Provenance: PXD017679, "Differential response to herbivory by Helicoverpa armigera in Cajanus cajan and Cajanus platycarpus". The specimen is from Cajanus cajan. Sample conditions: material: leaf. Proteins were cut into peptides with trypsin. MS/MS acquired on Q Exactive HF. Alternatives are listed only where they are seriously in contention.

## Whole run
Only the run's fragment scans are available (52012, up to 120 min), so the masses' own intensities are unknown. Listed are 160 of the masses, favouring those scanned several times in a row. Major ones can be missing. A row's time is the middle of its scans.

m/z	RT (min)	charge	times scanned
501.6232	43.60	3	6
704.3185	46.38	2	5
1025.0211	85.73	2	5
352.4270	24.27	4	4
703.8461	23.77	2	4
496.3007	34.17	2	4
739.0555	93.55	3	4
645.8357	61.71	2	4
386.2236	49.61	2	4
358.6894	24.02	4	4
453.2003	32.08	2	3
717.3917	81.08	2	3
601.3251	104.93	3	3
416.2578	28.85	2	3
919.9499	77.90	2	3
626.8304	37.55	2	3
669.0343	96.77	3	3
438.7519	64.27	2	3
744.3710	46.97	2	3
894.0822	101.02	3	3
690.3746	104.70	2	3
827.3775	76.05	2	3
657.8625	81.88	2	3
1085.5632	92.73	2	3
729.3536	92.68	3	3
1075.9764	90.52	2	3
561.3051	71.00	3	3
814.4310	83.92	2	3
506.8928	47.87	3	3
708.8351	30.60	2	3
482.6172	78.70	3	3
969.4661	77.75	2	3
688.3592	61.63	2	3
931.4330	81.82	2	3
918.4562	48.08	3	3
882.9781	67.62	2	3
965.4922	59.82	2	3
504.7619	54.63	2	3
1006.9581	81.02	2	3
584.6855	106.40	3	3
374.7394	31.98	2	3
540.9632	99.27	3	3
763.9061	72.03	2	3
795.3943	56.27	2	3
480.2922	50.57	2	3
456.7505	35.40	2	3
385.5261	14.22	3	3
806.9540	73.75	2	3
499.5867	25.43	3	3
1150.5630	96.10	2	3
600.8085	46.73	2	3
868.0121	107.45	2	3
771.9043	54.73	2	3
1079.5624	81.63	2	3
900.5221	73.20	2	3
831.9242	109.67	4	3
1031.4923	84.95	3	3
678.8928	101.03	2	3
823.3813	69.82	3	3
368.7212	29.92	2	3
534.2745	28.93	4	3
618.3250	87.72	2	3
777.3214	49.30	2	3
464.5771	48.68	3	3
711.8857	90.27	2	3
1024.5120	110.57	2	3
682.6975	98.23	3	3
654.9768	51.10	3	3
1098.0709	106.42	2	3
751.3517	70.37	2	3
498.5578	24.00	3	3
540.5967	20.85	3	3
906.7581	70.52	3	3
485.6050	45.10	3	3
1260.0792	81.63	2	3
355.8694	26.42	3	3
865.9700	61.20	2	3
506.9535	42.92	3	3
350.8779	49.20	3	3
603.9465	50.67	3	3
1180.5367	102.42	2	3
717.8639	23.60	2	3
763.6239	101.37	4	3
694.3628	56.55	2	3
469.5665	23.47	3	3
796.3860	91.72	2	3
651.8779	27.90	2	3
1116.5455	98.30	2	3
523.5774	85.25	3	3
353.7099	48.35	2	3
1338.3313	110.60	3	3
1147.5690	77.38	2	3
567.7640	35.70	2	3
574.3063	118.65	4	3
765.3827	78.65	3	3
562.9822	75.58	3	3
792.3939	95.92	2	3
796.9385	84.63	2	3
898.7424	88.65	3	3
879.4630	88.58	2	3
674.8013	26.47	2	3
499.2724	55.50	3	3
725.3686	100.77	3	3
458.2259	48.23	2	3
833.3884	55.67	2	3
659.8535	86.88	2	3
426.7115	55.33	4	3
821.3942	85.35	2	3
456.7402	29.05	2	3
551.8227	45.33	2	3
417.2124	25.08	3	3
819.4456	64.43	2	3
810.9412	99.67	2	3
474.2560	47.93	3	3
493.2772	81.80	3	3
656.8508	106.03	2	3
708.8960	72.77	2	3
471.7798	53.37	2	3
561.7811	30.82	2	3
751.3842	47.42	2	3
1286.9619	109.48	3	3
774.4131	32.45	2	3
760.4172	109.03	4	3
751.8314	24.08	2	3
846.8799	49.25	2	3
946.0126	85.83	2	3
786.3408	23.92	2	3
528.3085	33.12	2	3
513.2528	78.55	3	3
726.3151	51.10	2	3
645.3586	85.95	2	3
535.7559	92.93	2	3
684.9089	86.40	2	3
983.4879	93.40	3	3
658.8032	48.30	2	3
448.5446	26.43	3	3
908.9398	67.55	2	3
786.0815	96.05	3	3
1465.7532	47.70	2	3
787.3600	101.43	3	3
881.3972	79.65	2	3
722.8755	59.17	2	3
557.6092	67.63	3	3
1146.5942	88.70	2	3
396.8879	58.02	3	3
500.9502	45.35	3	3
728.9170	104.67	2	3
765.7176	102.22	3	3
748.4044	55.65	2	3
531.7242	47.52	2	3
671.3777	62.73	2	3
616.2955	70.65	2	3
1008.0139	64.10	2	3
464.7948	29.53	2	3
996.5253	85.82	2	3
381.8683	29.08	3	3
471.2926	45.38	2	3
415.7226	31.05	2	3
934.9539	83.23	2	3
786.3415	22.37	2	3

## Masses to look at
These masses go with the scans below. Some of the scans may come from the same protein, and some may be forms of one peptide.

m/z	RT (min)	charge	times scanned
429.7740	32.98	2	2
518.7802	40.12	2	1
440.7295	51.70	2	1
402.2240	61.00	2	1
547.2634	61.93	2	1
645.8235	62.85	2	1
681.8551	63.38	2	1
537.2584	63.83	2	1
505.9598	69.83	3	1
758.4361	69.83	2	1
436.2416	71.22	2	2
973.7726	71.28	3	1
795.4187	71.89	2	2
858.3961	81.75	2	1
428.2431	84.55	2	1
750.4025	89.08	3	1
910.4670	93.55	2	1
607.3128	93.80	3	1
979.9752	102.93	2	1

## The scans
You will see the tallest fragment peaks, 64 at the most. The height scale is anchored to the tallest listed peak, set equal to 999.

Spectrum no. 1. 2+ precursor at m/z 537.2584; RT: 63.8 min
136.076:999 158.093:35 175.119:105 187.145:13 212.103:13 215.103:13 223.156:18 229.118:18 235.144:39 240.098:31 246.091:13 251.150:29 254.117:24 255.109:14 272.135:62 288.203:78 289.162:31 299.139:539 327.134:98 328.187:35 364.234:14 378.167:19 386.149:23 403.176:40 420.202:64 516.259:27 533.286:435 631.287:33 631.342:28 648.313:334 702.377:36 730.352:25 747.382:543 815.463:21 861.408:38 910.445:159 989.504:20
Interpreted peaks:
175.12	y1+
289.16	y2+
420.20	y3+
533.29	y4+
648.31	y5+
747.38	y6+
910.45	y7+
327.13	b2+
158.09	y1-NH3+
272.14	y2-NH3+
403.18	y3-NH3+
516.26	y4-NH3+
631.29	y5-NH3+
730.35	y6-NH3+
299.14	a2+
215.10	VD internal
229.12	DL internal
246.09	MN internal
328.19	VDL internal
378.17	YVD internal
136.08	immonium Y
Sequence: YYVDLMNR (prob. 0.99)

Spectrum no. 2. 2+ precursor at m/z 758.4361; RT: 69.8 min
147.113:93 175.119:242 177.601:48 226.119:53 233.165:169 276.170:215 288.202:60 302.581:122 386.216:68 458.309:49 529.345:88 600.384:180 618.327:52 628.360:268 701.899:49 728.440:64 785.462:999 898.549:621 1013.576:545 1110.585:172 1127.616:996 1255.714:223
Interpreted peaks:
175.12	y1+
288.20	y2+
458.31	y4+
529.35	y5+
600.38	y6+
728.44	y7+
785.46	y8+
898.55	y9+
1013.58	y10+
1127.62	y11+
1255.71	y12+
628.36	y12++
701.90	y13++
618.33	b5+
1110.59	y11-NH3+
233.17	a2+
276.17	FK internal
Sequence: IFKNDIGQAAGLLR (prob. 0.99)

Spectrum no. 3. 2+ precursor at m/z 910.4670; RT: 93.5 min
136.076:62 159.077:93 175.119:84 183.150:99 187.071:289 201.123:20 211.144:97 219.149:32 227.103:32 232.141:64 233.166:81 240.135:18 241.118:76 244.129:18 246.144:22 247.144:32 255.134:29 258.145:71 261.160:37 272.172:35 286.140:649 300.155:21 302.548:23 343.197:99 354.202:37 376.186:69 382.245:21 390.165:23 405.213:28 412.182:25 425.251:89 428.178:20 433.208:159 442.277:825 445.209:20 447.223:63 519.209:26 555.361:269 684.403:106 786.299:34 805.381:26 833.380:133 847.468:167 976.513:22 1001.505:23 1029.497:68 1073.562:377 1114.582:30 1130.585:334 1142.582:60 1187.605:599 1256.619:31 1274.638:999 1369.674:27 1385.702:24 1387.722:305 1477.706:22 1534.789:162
Interpreted peaks:
175.12	y1+
232.14	y2+
442.28	y4+
555.36	y5+
684.40	y6+
847.47	y7+
976.51	y8+
1073.56	y9+
1130.59	y10+
1187.61	y11+
1274.64	y12+
1387.72	y13+
1534.79	y14+
187.07	b2+
286.14	b3+
433.21	b4+
425.25	y4-NH3+
1256.62	y12-H2O+
159.08	a2+
258.15	a3+
405.21	a4+
183.15	IP-CO internal
201.12	LS internal
211.14	IP internal
219.15	VF-CO internal
227.10	PE internal
233.17	FL-CO internal
247.14	VF internal
261.16	FL internal
390.17	PEY internal
519.21	PEYE internal
136.08	immonium Y
Sequence: DAVFLSGGPEYEIPLGR (prob. 0.99)

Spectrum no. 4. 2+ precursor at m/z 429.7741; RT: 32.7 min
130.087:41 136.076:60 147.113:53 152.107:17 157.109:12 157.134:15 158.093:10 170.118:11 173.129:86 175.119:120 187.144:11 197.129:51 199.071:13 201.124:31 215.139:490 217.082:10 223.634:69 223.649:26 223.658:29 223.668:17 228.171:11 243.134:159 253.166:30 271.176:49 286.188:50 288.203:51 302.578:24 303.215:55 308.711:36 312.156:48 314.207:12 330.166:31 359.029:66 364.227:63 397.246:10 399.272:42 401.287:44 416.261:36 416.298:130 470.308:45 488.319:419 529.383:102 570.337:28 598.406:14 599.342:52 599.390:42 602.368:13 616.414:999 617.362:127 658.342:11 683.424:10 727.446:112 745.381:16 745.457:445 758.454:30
Interpreted peaks:
147.11	y1+
303.22	y2+
416.30	y3+
529.38	y4+
616.41	y5+
308.71	y5++
745.46	y6+
243.13	b2+
330.17	b3+
130.09	y1-NH3+
286.19	y2-NH3+
399.27	y3-NH3+
598.41	y5-H2O+
599.39	y5-NH3+
727.45	y6-H2O+
364.23	y6-H2O++
312.16	b3-H2O+
215.14	a2+
173.13	SI-CO internal
199.07	ES-H2O internal
201.12	SI internal
217.08	ES internal
314.21	SII internal
470.31	SIIR internal
Sequence: LESIIRK (prob. 0.65); or IESILRK (prob. 0.30)

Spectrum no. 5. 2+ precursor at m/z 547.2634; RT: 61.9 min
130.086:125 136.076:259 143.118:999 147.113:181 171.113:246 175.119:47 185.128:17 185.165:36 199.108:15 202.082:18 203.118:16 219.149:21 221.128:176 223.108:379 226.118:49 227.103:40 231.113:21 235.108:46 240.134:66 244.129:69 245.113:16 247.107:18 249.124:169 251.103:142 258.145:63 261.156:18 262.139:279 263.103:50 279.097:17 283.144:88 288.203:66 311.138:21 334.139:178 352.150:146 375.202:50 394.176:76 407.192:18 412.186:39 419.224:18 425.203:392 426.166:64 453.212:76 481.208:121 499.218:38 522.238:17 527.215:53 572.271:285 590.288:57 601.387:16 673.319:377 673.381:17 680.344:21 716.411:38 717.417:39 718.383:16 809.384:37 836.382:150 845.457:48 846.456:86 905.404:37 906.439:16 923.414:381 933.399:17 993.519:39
Interpreted peaks:
147.11	y1+
262.14	y2+
425.20	y3+
572.27	y4+
673.32	y5+
836.38	y6+
923.41	y7+
171.11	b2+
258.15	b3+
130.09	y1-NH3+
244.13	y2-H2O+
245.11	y2-NH3+
407.19	y3-H2O+
905.40	y7-H2O+
240.13	b3-H2O+
143.12	a2+
221.13	TF-CO internal
223.11	SY-CO internal
231.11	TF-H2O internal
249.12	TF internal
251.10	SY internal
279.10	YD internal
283.14	FY-CO internal
311.14	FY internal
334.14	SYT-H2O internal
352.15	SYT internal
394.18	YTF-H2O internal
412.19	YTF internal
426.17	FYD internal
499.22	SYTF internal
527.22	TFYD internal
136.08	immonium Y
Sequence: GLSYTFYDK (prob. 0.99)

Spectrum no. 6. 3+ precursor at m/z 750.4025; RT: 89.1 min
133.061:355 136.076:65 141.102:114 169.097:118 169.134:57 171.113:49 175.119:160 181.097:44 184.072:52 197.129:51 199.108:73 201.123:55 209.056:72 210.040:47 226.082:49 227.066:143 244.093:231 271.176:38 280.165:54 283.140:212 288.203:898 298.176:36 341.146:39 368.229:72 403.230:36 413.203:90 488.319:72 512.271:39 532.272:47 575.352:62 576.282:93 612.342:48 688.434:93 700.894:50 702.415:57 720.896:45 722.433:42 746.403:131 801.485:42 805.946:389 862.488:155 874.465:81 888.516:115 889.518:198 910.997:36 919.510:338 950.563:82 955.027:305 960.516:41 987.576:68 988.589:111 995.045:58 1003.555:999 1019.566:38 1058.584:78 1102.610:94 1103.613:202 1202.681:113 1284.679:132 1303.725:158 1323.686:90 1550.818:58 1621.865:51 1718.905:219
Interpreted peaks:
175.12	y1+
288.20	y2+
403.23	y3+
532.27	y4+
746.40	y6+
874.47	y7+
1058.58	y9+
1284.68	y11+
720.90	y12++
805.95	y14++
862.49	y15++
919.51	y16++
955.03	y17++
1003.56	y18++
244.09	b2+
341.15	b3+
271.18	y2-NH3+
911.00	y16-NH3++
995.05	y18-NH3++
226.08	b2-H2O+
227.07	b2-NH3+
141.10	PA-CO internal
169.10	PA internal
171.11	IG internal
283.14	PAN internal
Sequence: DQPANIGIRPEALQTIEDLR (prob. 0.99)

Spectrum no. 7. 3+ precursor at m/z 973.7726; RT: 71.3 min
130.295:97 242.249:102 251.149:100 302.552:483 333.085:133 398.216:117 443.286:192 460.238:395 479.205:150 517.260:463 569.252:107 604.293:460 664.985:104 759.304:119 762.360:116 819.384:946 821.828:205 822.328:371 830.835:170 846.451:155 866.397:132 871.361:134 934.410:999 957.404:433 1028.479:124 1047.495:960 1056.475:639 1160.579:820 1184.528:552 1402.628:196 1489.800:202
Interpreted peaks:
460.24	y4+
517.26	y5+
604.29	y6+
762.36	y8+
819.38	y9+
934.41	y10+
1047.50	y11+
1160.58	y12+
251.15	b2+
398.22	b3+
957.40	b7+
479.21	b7++
1056.48	b8+
1184.53	b9+
830.84	b14++
821.83	b14-H2O++
822.33	b14-NH3++
871.36	b15-H2O++
1028.48	a8+
333.09	GC[+57.0215]D internal
Sequence: LHFHDC[+57.0215]FVQGC[+57.0215]DGSVLLDGSASGPSEK (prob. 0.99)

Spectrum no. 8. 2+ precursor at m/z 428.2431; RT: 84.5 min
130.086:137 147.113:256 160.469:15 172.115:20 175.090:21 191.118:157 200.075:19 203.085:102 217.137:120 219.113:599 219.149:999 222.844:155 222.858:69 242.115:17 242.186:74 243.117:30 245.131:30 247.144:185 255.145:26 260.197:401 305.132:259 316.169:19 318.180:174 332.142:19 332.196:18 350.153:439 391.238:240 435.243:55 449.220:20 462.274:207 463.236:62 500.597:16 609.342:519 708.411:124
Interpreted peaks:
147.11	y1+
260.20	y2+
391.24	y3+
462.27	y4+
609.34	y5+
708.41	y6+
247.14	b2+
130.09	y1-NH3+
242.19	y2-H2O+
219.15	a2+
175.09	AM-CO internal
191.12	FA-CO internal
203.09	AM internal
217.14	ML-CO internal
219.11	FA internal
245.13	ML internal
316.17	AML internal
318.18	VFA internal
350.15	FAM internal
449.22	VFAM internal
463.24	FAML internal
Sequence: FVFAMLK (prob. 0.99)

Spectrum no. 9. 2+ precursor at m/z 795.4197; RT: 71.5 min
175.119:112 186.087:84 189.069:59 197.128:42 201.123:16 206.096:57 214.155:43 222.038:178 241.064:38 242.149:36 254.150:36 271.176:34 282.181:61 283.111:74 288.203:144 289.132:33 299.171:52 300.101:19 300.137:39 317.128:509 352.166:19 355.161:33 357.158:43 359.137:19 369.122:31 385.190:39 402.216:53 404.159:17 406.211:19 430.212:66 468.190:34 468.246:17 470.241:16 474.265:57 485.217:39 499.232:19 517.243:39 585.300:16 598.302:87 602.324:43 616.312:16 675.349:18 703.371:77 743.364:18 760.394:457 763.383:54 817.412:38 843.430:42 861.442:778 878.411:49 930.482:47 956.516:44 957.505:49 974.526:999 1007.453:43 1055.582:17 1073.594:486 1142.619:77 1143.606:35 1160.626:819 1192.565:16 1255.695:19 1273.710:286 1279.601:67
Interpreted peaks:
175.12	y1+
288.20	y2+
474.27	y4+
602.32	y5+
703.37	y6+
760.39	y7+
861.44	y8+
974.53	y9+
1073.59	y10+
1160.63	y11+
1273.71	y12+
189.07	b2+
317.13	b3+
430.21	b4+
517.24	b5+
616.31	b6+
271.18	y2-NH3+
585.30	y5-NH3+
743.36	y7-NH3+
843.43	y8-H2O+
956.52	y9-H2O+
957.51	y9-NH3+
1055.58	y10-H2O+
1142.62	y11-H2O+
1143.61	y11-NH3+
1255.70	y12-H2O+
300.10	b3-NH3+
499.23	b5-H2O+
598.30	b6-H2O+
289.13	a3+
402.22	a4+
186.09	GQ internal
201.12	LS internal
214.16	QL-CO internal
242.15	QL internal
299.17	GQL internal
Sequence: MGQLSVLTGTQGEIR (prob. 0.99)

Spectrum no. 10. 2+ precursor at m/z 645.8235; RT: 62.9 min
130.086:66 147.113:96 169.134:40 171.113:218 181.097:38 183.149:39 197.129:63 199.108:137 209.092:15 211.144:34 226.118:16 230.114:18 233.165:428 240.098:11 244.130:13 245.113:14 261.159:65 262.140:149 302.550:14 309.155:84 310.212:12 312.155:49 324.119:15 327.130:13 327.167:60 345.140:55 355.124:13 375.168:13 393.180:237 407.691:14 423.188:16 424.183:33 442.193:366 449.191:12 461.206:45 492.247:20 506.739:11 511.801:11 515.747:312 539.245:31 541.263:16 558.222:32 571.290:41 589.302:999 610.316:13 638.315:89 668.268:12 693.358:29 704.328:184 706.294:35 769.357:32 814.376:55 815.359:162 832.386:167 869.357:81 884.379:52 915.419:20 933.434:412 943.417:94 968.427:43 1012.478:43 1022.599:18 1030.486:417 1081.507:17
Interpreted peaks:
147.11	y1+
262.14	y2+
393.18	y3+
492.25	y4+
589.30	y5+
704.33	y6+
832.39	y7+
933.43	y8+
1030.49	y9+
515.75	y9++
261.16	b2+
130.09	y1-NH3+
244.13	y2-H2O+
245.11	y2-NH3+
375.17	y3-H2O+
571.29	y5-H2O+
814.38	y7-H2O+
815.36	y7-NH3+
407.69	y7-H2O++
915.42	y8-H2O+
506.74	y9-H2O++
1012.48	b9-NH3+
233.17	a2+
169.13	PV-CO internal
171.11	PT-CO internal
181.10	PT-H2O internal
197.13	PV internal
199.11	PT internal
230.11	TQ internal
309.16	PTQ-H2O internal
312.16	DPV internal
327.13	TQD-H2O internal
327.17	PTQ internal
345.14	TQD internal
442.19	PTQD internal
539.25	PTQDP internal
638.32	PTQDPV internal
Sequence: LFPTQDPVMDK (prob. 0.99)

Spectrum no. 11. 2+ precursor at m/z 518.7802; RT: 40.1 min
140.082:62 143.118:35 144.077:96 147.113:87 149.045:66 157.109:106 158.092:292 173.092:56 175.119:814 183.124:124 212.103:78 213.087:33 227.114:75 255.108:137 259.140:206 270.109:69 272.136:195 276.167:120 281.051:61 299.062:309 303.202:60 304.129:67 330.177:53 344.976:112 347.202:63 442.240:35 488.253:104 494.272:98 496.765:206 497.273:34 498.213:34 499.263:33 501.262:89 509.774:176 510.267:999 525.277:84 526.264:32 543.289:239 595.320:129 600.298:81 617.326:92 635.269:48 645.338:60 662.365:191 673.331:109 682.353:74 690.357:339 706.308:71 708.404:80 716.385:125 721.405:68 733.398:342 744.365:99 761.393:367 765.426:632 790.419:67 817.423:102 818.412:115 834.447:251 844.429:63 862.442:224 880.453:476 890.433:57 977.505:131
Interpreted peaks:
175.12	y1+
276.17	y2+
347.20	y3+
494.27	y4+
595.32	y5+
708.40	y6+
765.43	y7+
880.45	y8+
272.14	b2+
442.24	b4+
543.29	b5+
690.36	b6+
761.39	b7+
862.44	b8+
157.11	y1-H2O+
158.09	y1-NH3+
259.14	y2-NH3+
330.18	y3-NH3+
255.11	b2-NH3+
525.28	b5-H2O+
526.26	b5-NH3+
673.33	b6-NH3+
744.37	b7-NH3+
844.43	b8-H2O+
662.37	a6+
733.40	a7+
834.45	a8+
509.77	parent-H2O++
510.27	parent-NH3++
173.09	AT internal
Sequence: RDGLTFATR (prob. 0.99)

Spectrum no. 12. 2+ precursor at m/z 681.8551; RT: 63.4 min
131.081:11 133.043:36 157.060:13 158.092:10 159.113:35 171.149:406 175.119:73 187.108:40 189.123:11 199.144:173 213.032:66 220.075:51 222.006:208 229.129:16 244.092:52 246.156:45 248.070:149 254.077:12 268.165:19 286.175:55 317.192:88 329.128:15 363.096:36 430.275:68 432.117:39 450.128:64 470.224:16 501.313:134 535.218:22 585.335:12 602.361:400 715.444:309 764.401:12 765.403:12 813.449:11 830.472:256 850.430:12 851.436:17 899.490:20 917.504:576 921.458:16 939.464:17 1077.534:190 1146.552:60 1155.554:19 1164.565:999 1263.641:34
Interpreted peaks:
175.12	y1+
246.16	y2+
317.19	y3+
430.28	y4+
501.31	y5+
602.36	y6+
715.44	y7+
830.47	y8+
917.50	y9+
1077.53	y10+
1164.57	y11+
1263.64	y12+
199.14	b2+
286.18	b3+
158.09	y1-NH3+
229.13	y2-NH3+
585.34	y6-NH3+
813.45	y8-NH3+
899.49	y9-H2O+
1146.55	y11-H2O+
268.17	b3-H2O+
171.15	a2+
159.11	VS-CO internal
187.11	VS internal
220.08	SC[+57.0215]-CO internal
248.07	SC[+57.0215] internal
363.10	C[+57.0215]SD internal
450.13	SC[+57.0215]SD internal
133.04	immonium C(cam)
Sequence: VVSC[+57.0215]SDITALAAR (prob. 0.99)

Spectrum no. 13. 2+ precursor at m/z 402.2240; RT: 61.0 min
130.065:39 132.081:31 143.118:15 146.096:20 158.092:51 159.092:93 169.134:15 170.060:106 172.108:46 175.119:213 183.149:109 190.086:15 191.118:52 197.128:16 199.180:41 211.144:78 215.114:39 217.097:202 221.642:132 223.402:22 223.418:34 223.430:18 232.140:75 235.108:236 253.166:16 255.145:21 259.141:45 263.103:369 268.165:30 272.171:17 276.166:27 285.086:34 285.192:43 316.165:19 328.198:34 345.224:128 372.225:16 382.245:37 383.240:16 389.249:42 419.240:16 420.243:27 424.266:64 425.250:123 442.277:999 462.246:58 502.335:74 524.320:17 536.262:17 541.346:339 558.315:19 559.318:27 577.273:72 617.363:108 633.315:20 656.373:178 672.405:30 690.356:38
Interpreted peaks:
175.12	y1+
232.14	y2+
345.22	y3+
442.28	y4+
221.64	y4++
541.35	y5+
656.37	y6+
263.10	b2+
158.09	y1-NH3+
215.11	y2-NH3+
328.20	y3-NH3+
424.27	y4-H2O+
425.25	y4-NH3+
524.32	y5-NH3+
235.11	a2+
169.13	VP-CO internal
183.15	PL-CO internal
197.13	VP internal
211.14	PL internal
268.17	PLG internal
Sequence: FDVPLGR (prob. 0.99)

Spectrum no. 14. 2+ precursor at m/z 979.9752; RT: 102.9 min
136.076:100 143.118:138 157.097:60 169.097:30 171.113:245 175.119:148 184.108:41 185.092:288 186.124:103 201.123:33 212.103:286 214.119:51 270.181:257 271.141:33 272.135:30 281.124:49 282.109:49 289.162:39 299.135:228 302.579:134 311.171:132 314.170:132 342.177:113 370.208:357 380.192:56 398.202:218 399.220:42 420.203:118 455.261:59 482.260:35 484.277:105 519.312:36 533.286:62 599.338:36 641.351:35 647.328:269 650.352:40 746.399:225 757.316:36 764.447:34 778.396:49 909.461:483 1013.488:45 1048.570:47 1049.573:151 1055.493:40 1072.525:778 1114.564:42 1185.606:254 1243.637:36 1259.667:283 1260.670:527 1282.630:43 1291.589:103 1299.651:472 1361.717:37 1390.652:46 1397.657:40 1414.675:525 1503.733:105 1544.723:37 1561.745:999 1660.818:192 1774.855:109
Interpreted peaks:
175.12	y1+
289.16	y2+
420.20	y3+
533.29	y4+
647.33	y5+
746.40	y6+
909.46	y7+
1072.53	y8+
1185.61	y9+
1299.65	y10+
1414.68	y11+
1561.75	y12+
1660.82	y13+
1774.86	y14+
185.09	b2+
299.14	b3+
398.20	b4+
272.14	y2-NH3+
1055.49	y8-NH3+
1282.63	y10-NH3+
1397.66	y11-NH3+
1544.72	y12-NH3+
281.12	b3-H2O+
282.11	b3-NH3+
380.19	b4-H2O+
757.32	b7-NH3+
157.10	a2+
271.14	a3+
370.21	a4+
184.11	PN-CO internal
186.12	NV-CO internal
212.10	PN internal
214.12	NV internal
311.17	PNV internal
136.08	immonium Y
Sequence: SPNVFDNLYYVNLMNR (prob. 0.99)
Apparently also in the isolation window: AVVVDLTPNPTSLMTSALK (2+, m/z 979.04): b2+ 171.11, b3+ 270.18, b5+ 484.28, y5+ 519.31, y6+ 650.35, y10+ 1048.57, y12+ 1259.67

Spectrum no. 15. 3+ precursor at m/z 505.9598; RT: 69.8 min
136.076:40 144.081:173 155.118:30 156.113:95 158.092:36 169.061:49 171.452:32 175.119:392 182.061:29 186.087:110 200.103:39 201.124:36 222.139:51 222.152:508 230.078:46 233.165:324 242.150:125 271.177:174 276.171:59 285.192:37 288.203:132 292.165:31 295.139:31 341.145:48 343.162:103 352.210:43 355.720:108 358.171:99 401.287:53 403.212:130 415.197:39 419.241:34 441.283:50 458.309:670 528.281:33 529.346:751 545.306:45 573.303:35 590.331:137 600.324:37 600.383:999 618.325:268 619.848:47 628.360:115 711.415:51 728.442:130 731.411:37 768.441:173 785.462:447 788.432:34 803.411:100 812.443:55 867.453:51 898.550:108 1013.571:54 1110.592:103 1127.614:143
Same neutral mass as scan 2, at another charge and at about the same time. Shared peaks include scan 2's y5+, y6+, y7+, y8+, y9+, y10+, y11+ and y12++.
Interpreted peaks:
175.12	y1+
288.20	y2+
401.29	y3+
458.31	y4+
529.35	y5+
600.38	y6+
728.44	y7+
785.46	y8+
898.55	y9+
1013.57	y10+
1127.61	y11+
628.36	y12++
419.24	y12+++
618.33	b5+
731.41	b6+
788.43	b7+
158.09	y1-NH3+
271.18	y2-NH3+
441.28	y4-NH3+
711.42	y7-NH3+
768.44	y8-NH3+
1110.59	y11-NH3+
619.85	y12-NH3++
233.17	a2+
590.33	a5+
186.09	GQ internal
200.10	QA internal
230.08	ND internal
242.15	AGL internal
276.17	FK internal
343.16	NDI internal
358.17	KND internal
Sequence: IFKNDIGQAAGLLR (prob. 0.99)

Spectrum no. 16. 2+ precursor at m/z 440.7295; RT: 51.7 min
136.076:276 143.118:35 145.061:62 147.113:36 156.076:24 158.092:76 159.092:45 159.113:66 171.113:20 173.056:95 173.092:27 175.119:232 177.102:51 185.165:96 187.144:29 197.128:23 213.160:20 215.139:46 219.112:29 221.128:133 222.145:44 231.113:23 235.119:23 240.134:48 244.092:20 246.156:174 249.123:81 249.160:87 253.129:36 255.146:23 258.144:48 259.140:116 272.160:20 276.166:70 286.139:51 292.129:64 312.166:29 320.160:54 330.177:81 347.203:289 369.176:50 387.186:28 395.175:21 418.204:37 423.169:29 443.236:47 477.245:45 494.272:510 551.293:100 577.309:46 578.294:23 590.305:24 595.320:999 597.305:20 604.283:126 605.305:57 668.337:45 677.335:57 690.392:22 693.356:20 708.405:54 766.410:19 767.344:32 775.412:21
Against scan 11, this peptide measures about 156.10 Da lighter. Recurring here: that scan's y1+, y2+, y3+, y4+, y5+ and y6+. Moved by the same mass: scan 11's b4+ to 286.14 (b3+ here), b5+ to 387.19 (b4+ here).
Interpreted peaks:
175.12	y1+
276.17	y2+
347.20	y3+
494.27	y4+
595.32	y5+
708.41	y6+
173.06	b2+
286.14	b3+
387.19	b4+
158.09	y1-NH3+
259.14	y2-NH3+
330.18	y3-NH3+
477.25	y4-NH3+
577.31	y5-H2O+
578.29	y5-NH3+
690.39	y6-H2O+
369.18	b4-H2O+
145.06	a2+
258.14	a3+
143.12	GL-CO internal
171.11	GL internal
173.09	AT internal
187.14	LT-CO internal
197.13	LT-H2O internal
215.14	LT internal
219.11	FA internal
221.13	TF-CO internal
231.11	TF-H2O internal
249.12	TF internal
272.16	GLT internal
320.16	TFA internal
Sequence: DGLTFATR (prob. 0.99)

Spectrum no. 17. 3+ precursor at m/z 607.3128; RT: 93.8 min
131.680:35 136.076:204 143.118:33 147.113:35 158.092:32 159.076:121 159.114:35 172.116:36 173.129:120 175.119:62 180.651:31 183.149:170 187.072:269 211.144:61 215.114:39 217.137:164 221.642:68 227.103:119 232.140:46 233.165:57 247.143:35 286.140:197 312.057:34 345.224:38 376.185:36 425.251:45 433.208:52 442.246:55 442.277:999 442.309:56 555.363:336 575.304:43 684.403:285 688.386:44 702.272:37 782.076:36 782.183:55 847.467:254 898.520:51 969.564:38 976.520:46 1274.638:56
Same neutral mass as scan 3, at another charge and at about the same time. Recurring here: scan 3's b4+, y1+, y2+, y4+, y5+, y6+, y7+ and y12+.
Interpreted peaks:
175.12	y1+
232.14	y2+
345.22	y3+
442.28	y4+
221.64	y4++
555.36	y5+
684.40	y6+
847.47	y7+
1274.64	y12+
187.07	b2+
286.14	b3+
433.21	b4+
158.09	y1-NH3+
215.11	y2-NH3+
425.25	y4-NH3+
159.08	a2+
183.15	IP-CO internal
211.14	IP internal
227.10	PE internal
247.14	VF internal
136.08	immonium Y
Sequence: DAVFLSGGPEYEIPLGR (prob. 0.99)

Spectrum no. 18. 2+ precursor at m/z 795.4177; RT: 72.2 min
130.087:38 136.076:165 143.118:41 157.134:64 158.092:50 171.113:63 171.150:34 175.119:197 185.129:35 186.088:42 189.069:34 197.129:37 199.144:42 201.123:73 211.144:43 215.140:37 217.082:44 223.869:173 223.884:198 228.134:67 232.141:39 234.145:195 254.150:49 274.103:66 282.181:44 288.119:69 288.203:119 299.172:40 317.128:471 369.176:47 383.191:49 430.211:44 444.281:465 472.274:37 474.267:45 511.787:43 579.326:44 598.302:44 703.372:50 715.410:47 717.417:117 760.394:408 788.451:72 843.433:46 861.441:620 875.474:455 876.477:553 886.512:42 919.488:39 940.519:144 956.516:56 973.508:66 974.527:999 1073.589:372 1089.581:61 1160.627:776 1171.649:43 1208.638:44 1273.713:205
The same precursor as scan 9. Shared peaks include that scan's y4+, y6+, y7+, y8+, y9+, y10+, y11+ and y12+.
Interpreted peaks:
175.12	y1+
288.20	y2+
474.27	y4+
703.37	y6+
760.39	y7+
861.44	y8+
974.53	y9+
1073.59	y10+
1160.63	y11+
1273.71	y12+
189.07	b2+
317.13	b3+
430.21	b4+
158.09	y1-NH3+
843.43	y8-H2O+
956.52	y9-H2O+
598.30	b6-H2O+
186.09	GQ internal
197.13	LT-H2O internal
201.12	LS internal
215.14	LT internal
299.17	GQL internal
Sequence: MGQLSVLTGTQGEIR (prob. 0.99)

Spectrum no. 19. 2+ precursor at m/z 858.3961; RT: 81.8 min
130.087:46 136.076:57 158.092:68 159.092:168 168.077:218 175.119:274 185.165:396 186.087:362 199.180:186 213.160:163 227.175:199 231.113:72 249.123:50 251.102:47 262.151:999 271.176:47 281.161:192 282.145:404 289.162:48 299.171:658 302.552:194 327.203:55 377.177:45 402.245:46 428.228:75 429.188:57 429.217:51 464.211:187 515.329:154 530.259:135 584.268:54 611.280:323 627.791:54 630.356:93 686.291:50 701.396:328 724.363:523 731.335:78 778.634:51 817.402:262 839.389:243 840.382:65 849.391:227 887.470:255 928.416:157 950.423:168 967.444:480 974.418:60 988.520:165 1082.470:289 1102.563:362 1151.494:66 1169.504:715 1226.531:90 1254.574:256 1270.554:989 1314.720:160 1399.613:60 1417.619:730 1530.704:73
Interpreted peaks:
175.12	y1+
262.15	y2+
377.18	y3+
464.21	y4+
611.28	y5+
724.36	y6+
839.39	y7+
967.44	y8+
1082.47	y9+
1169.50	y10+
1270.55	y11+
1417.62	y12+
1530.70	y13+
186.09	b2+
299.17	b3+
950.42	y8-NH3+
1151.49	y10-H2O+
1399.61	y12-H2O+
168.08	b2-H2O+
281.16	b3-H2O+
282.15	b3-NH3+
428.23	b4-H2O+
429.22	b4-NH3+
530.26	b5-NH3+
731.34	b7-H2O+
974.42	b9-H2O+
158.09	a2+
271.18	a3+
849.39	parent-H2O++
231.11	FT-H2O internal
249.12	FT internal
Sequence: QGLFTSDQDLFSDSR (prob. 0.99)

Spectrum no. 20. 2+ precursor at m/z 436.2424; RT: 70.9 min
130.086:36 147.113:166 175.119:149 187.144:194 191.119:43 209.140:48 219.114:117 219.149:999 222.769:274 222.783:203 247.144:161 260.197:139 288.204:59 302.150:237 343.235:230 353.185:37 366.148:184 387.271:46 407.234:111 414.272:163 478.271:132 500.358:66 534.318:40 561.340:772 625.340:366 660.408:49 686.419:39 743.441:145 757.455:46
Compared with scan 8, the neutral mass is about 16.00 Da heavier. Shared peaks include scan 8's b2+, y1+ and y2+. Shifted by that mass: scan 8's y3+ to 407.23, y4+ to 478.27, y5+ to 625.34.
Interpreted peaks:
147.11	y1+
260.20	y2+
407.23	y3+
478.27	y4+
625.34	y5+
247.14	b2+
130.09	y1-NH3+
343.24	y3-CH4SO+
414.27	y4-CH4SO+
561.34	y5-CH4SO+
660.41	y6-CH4SO+
219.15	a2+
191.12	FA-CO internal
219.11	FA internal
366.15	FAM[+15.9949] internal
Sequence: FVFAM[+15.9949]LK (prob. 0.99)

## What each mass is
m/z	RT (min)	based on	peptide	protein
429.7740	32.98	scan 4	LESIIRK (I or L uncertain)	peroxidase (A0A151S722)
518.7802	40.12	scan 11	RDGLTFATR	peroxidase (A0A151S722)
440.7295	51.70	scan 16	DGLTFATR	peroxidase (A0A151S722)
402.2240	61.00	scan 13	FDVPLGR	peroxidase (A0A151S722)
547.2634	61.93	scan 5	GLSYTFYDK	peroxidase (A0A151S722)
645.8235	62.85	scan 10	LFPTQDPVMDK	peroxidase (A0A151S722)
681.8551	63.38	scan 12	VVSC[+57.0215]SDITALAAR	peroxidase (A0A151S722)
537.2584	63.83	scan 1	YYVDLMNR	peroxidase (A0A151S722)
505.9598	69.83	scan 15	IFKNDIGQAAGLLR	peroxidase (A0A151S722)
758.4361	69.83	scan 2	IFKNDIGQAAGLLR	peroxidase (A0A151S722)
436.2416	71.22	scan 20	FVFAM[+15.9949]LK	peroxidase (A0A151S722)
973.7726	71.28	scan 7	LHFHDC[+57.0215]FVQGC[+57.0215]DGSVLLDGSASGPSEK	peroxidase (A0A151S722)
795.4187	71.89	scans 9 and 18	MGQLSVLTGTQGEIR	peroxidase (A0A151S722)
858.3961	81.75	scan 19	QGLFTSDQDLFSDSR	peroxidase (A0A151S722)
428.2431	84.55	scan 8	FVFAMLK	peroxidase (A0A151S722)
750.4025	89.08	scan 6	DQPANIGIRPEALQTIEDLR	peroxidase (A0A151S722)
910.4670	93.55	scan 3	DAVFLSGGPEYEIPLGR	peroxidase (A0A151S722)
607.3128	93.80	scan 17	DAVFLSGGPEYEIPLGR	peroxidase (A0A151S722)
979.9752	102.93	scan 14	SPNVFDNLYYVNLMNR	peroxidase (A0A151S722)

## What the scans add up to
- Scans 1, 2, 3, 4, 5, 6, 7, 8, 9, 10, 11, 12, 13, 14, 15, 16, 17, 18, 19 and 20: 16 peptides of peroxidase (KK1_027650, A0A151S722). These scans cover residues 100-119, 152-158, 251-281, 331-339, 344-350, 355-395, 425-463, 515-525, 558-565 and 599-620 of its 648 residues.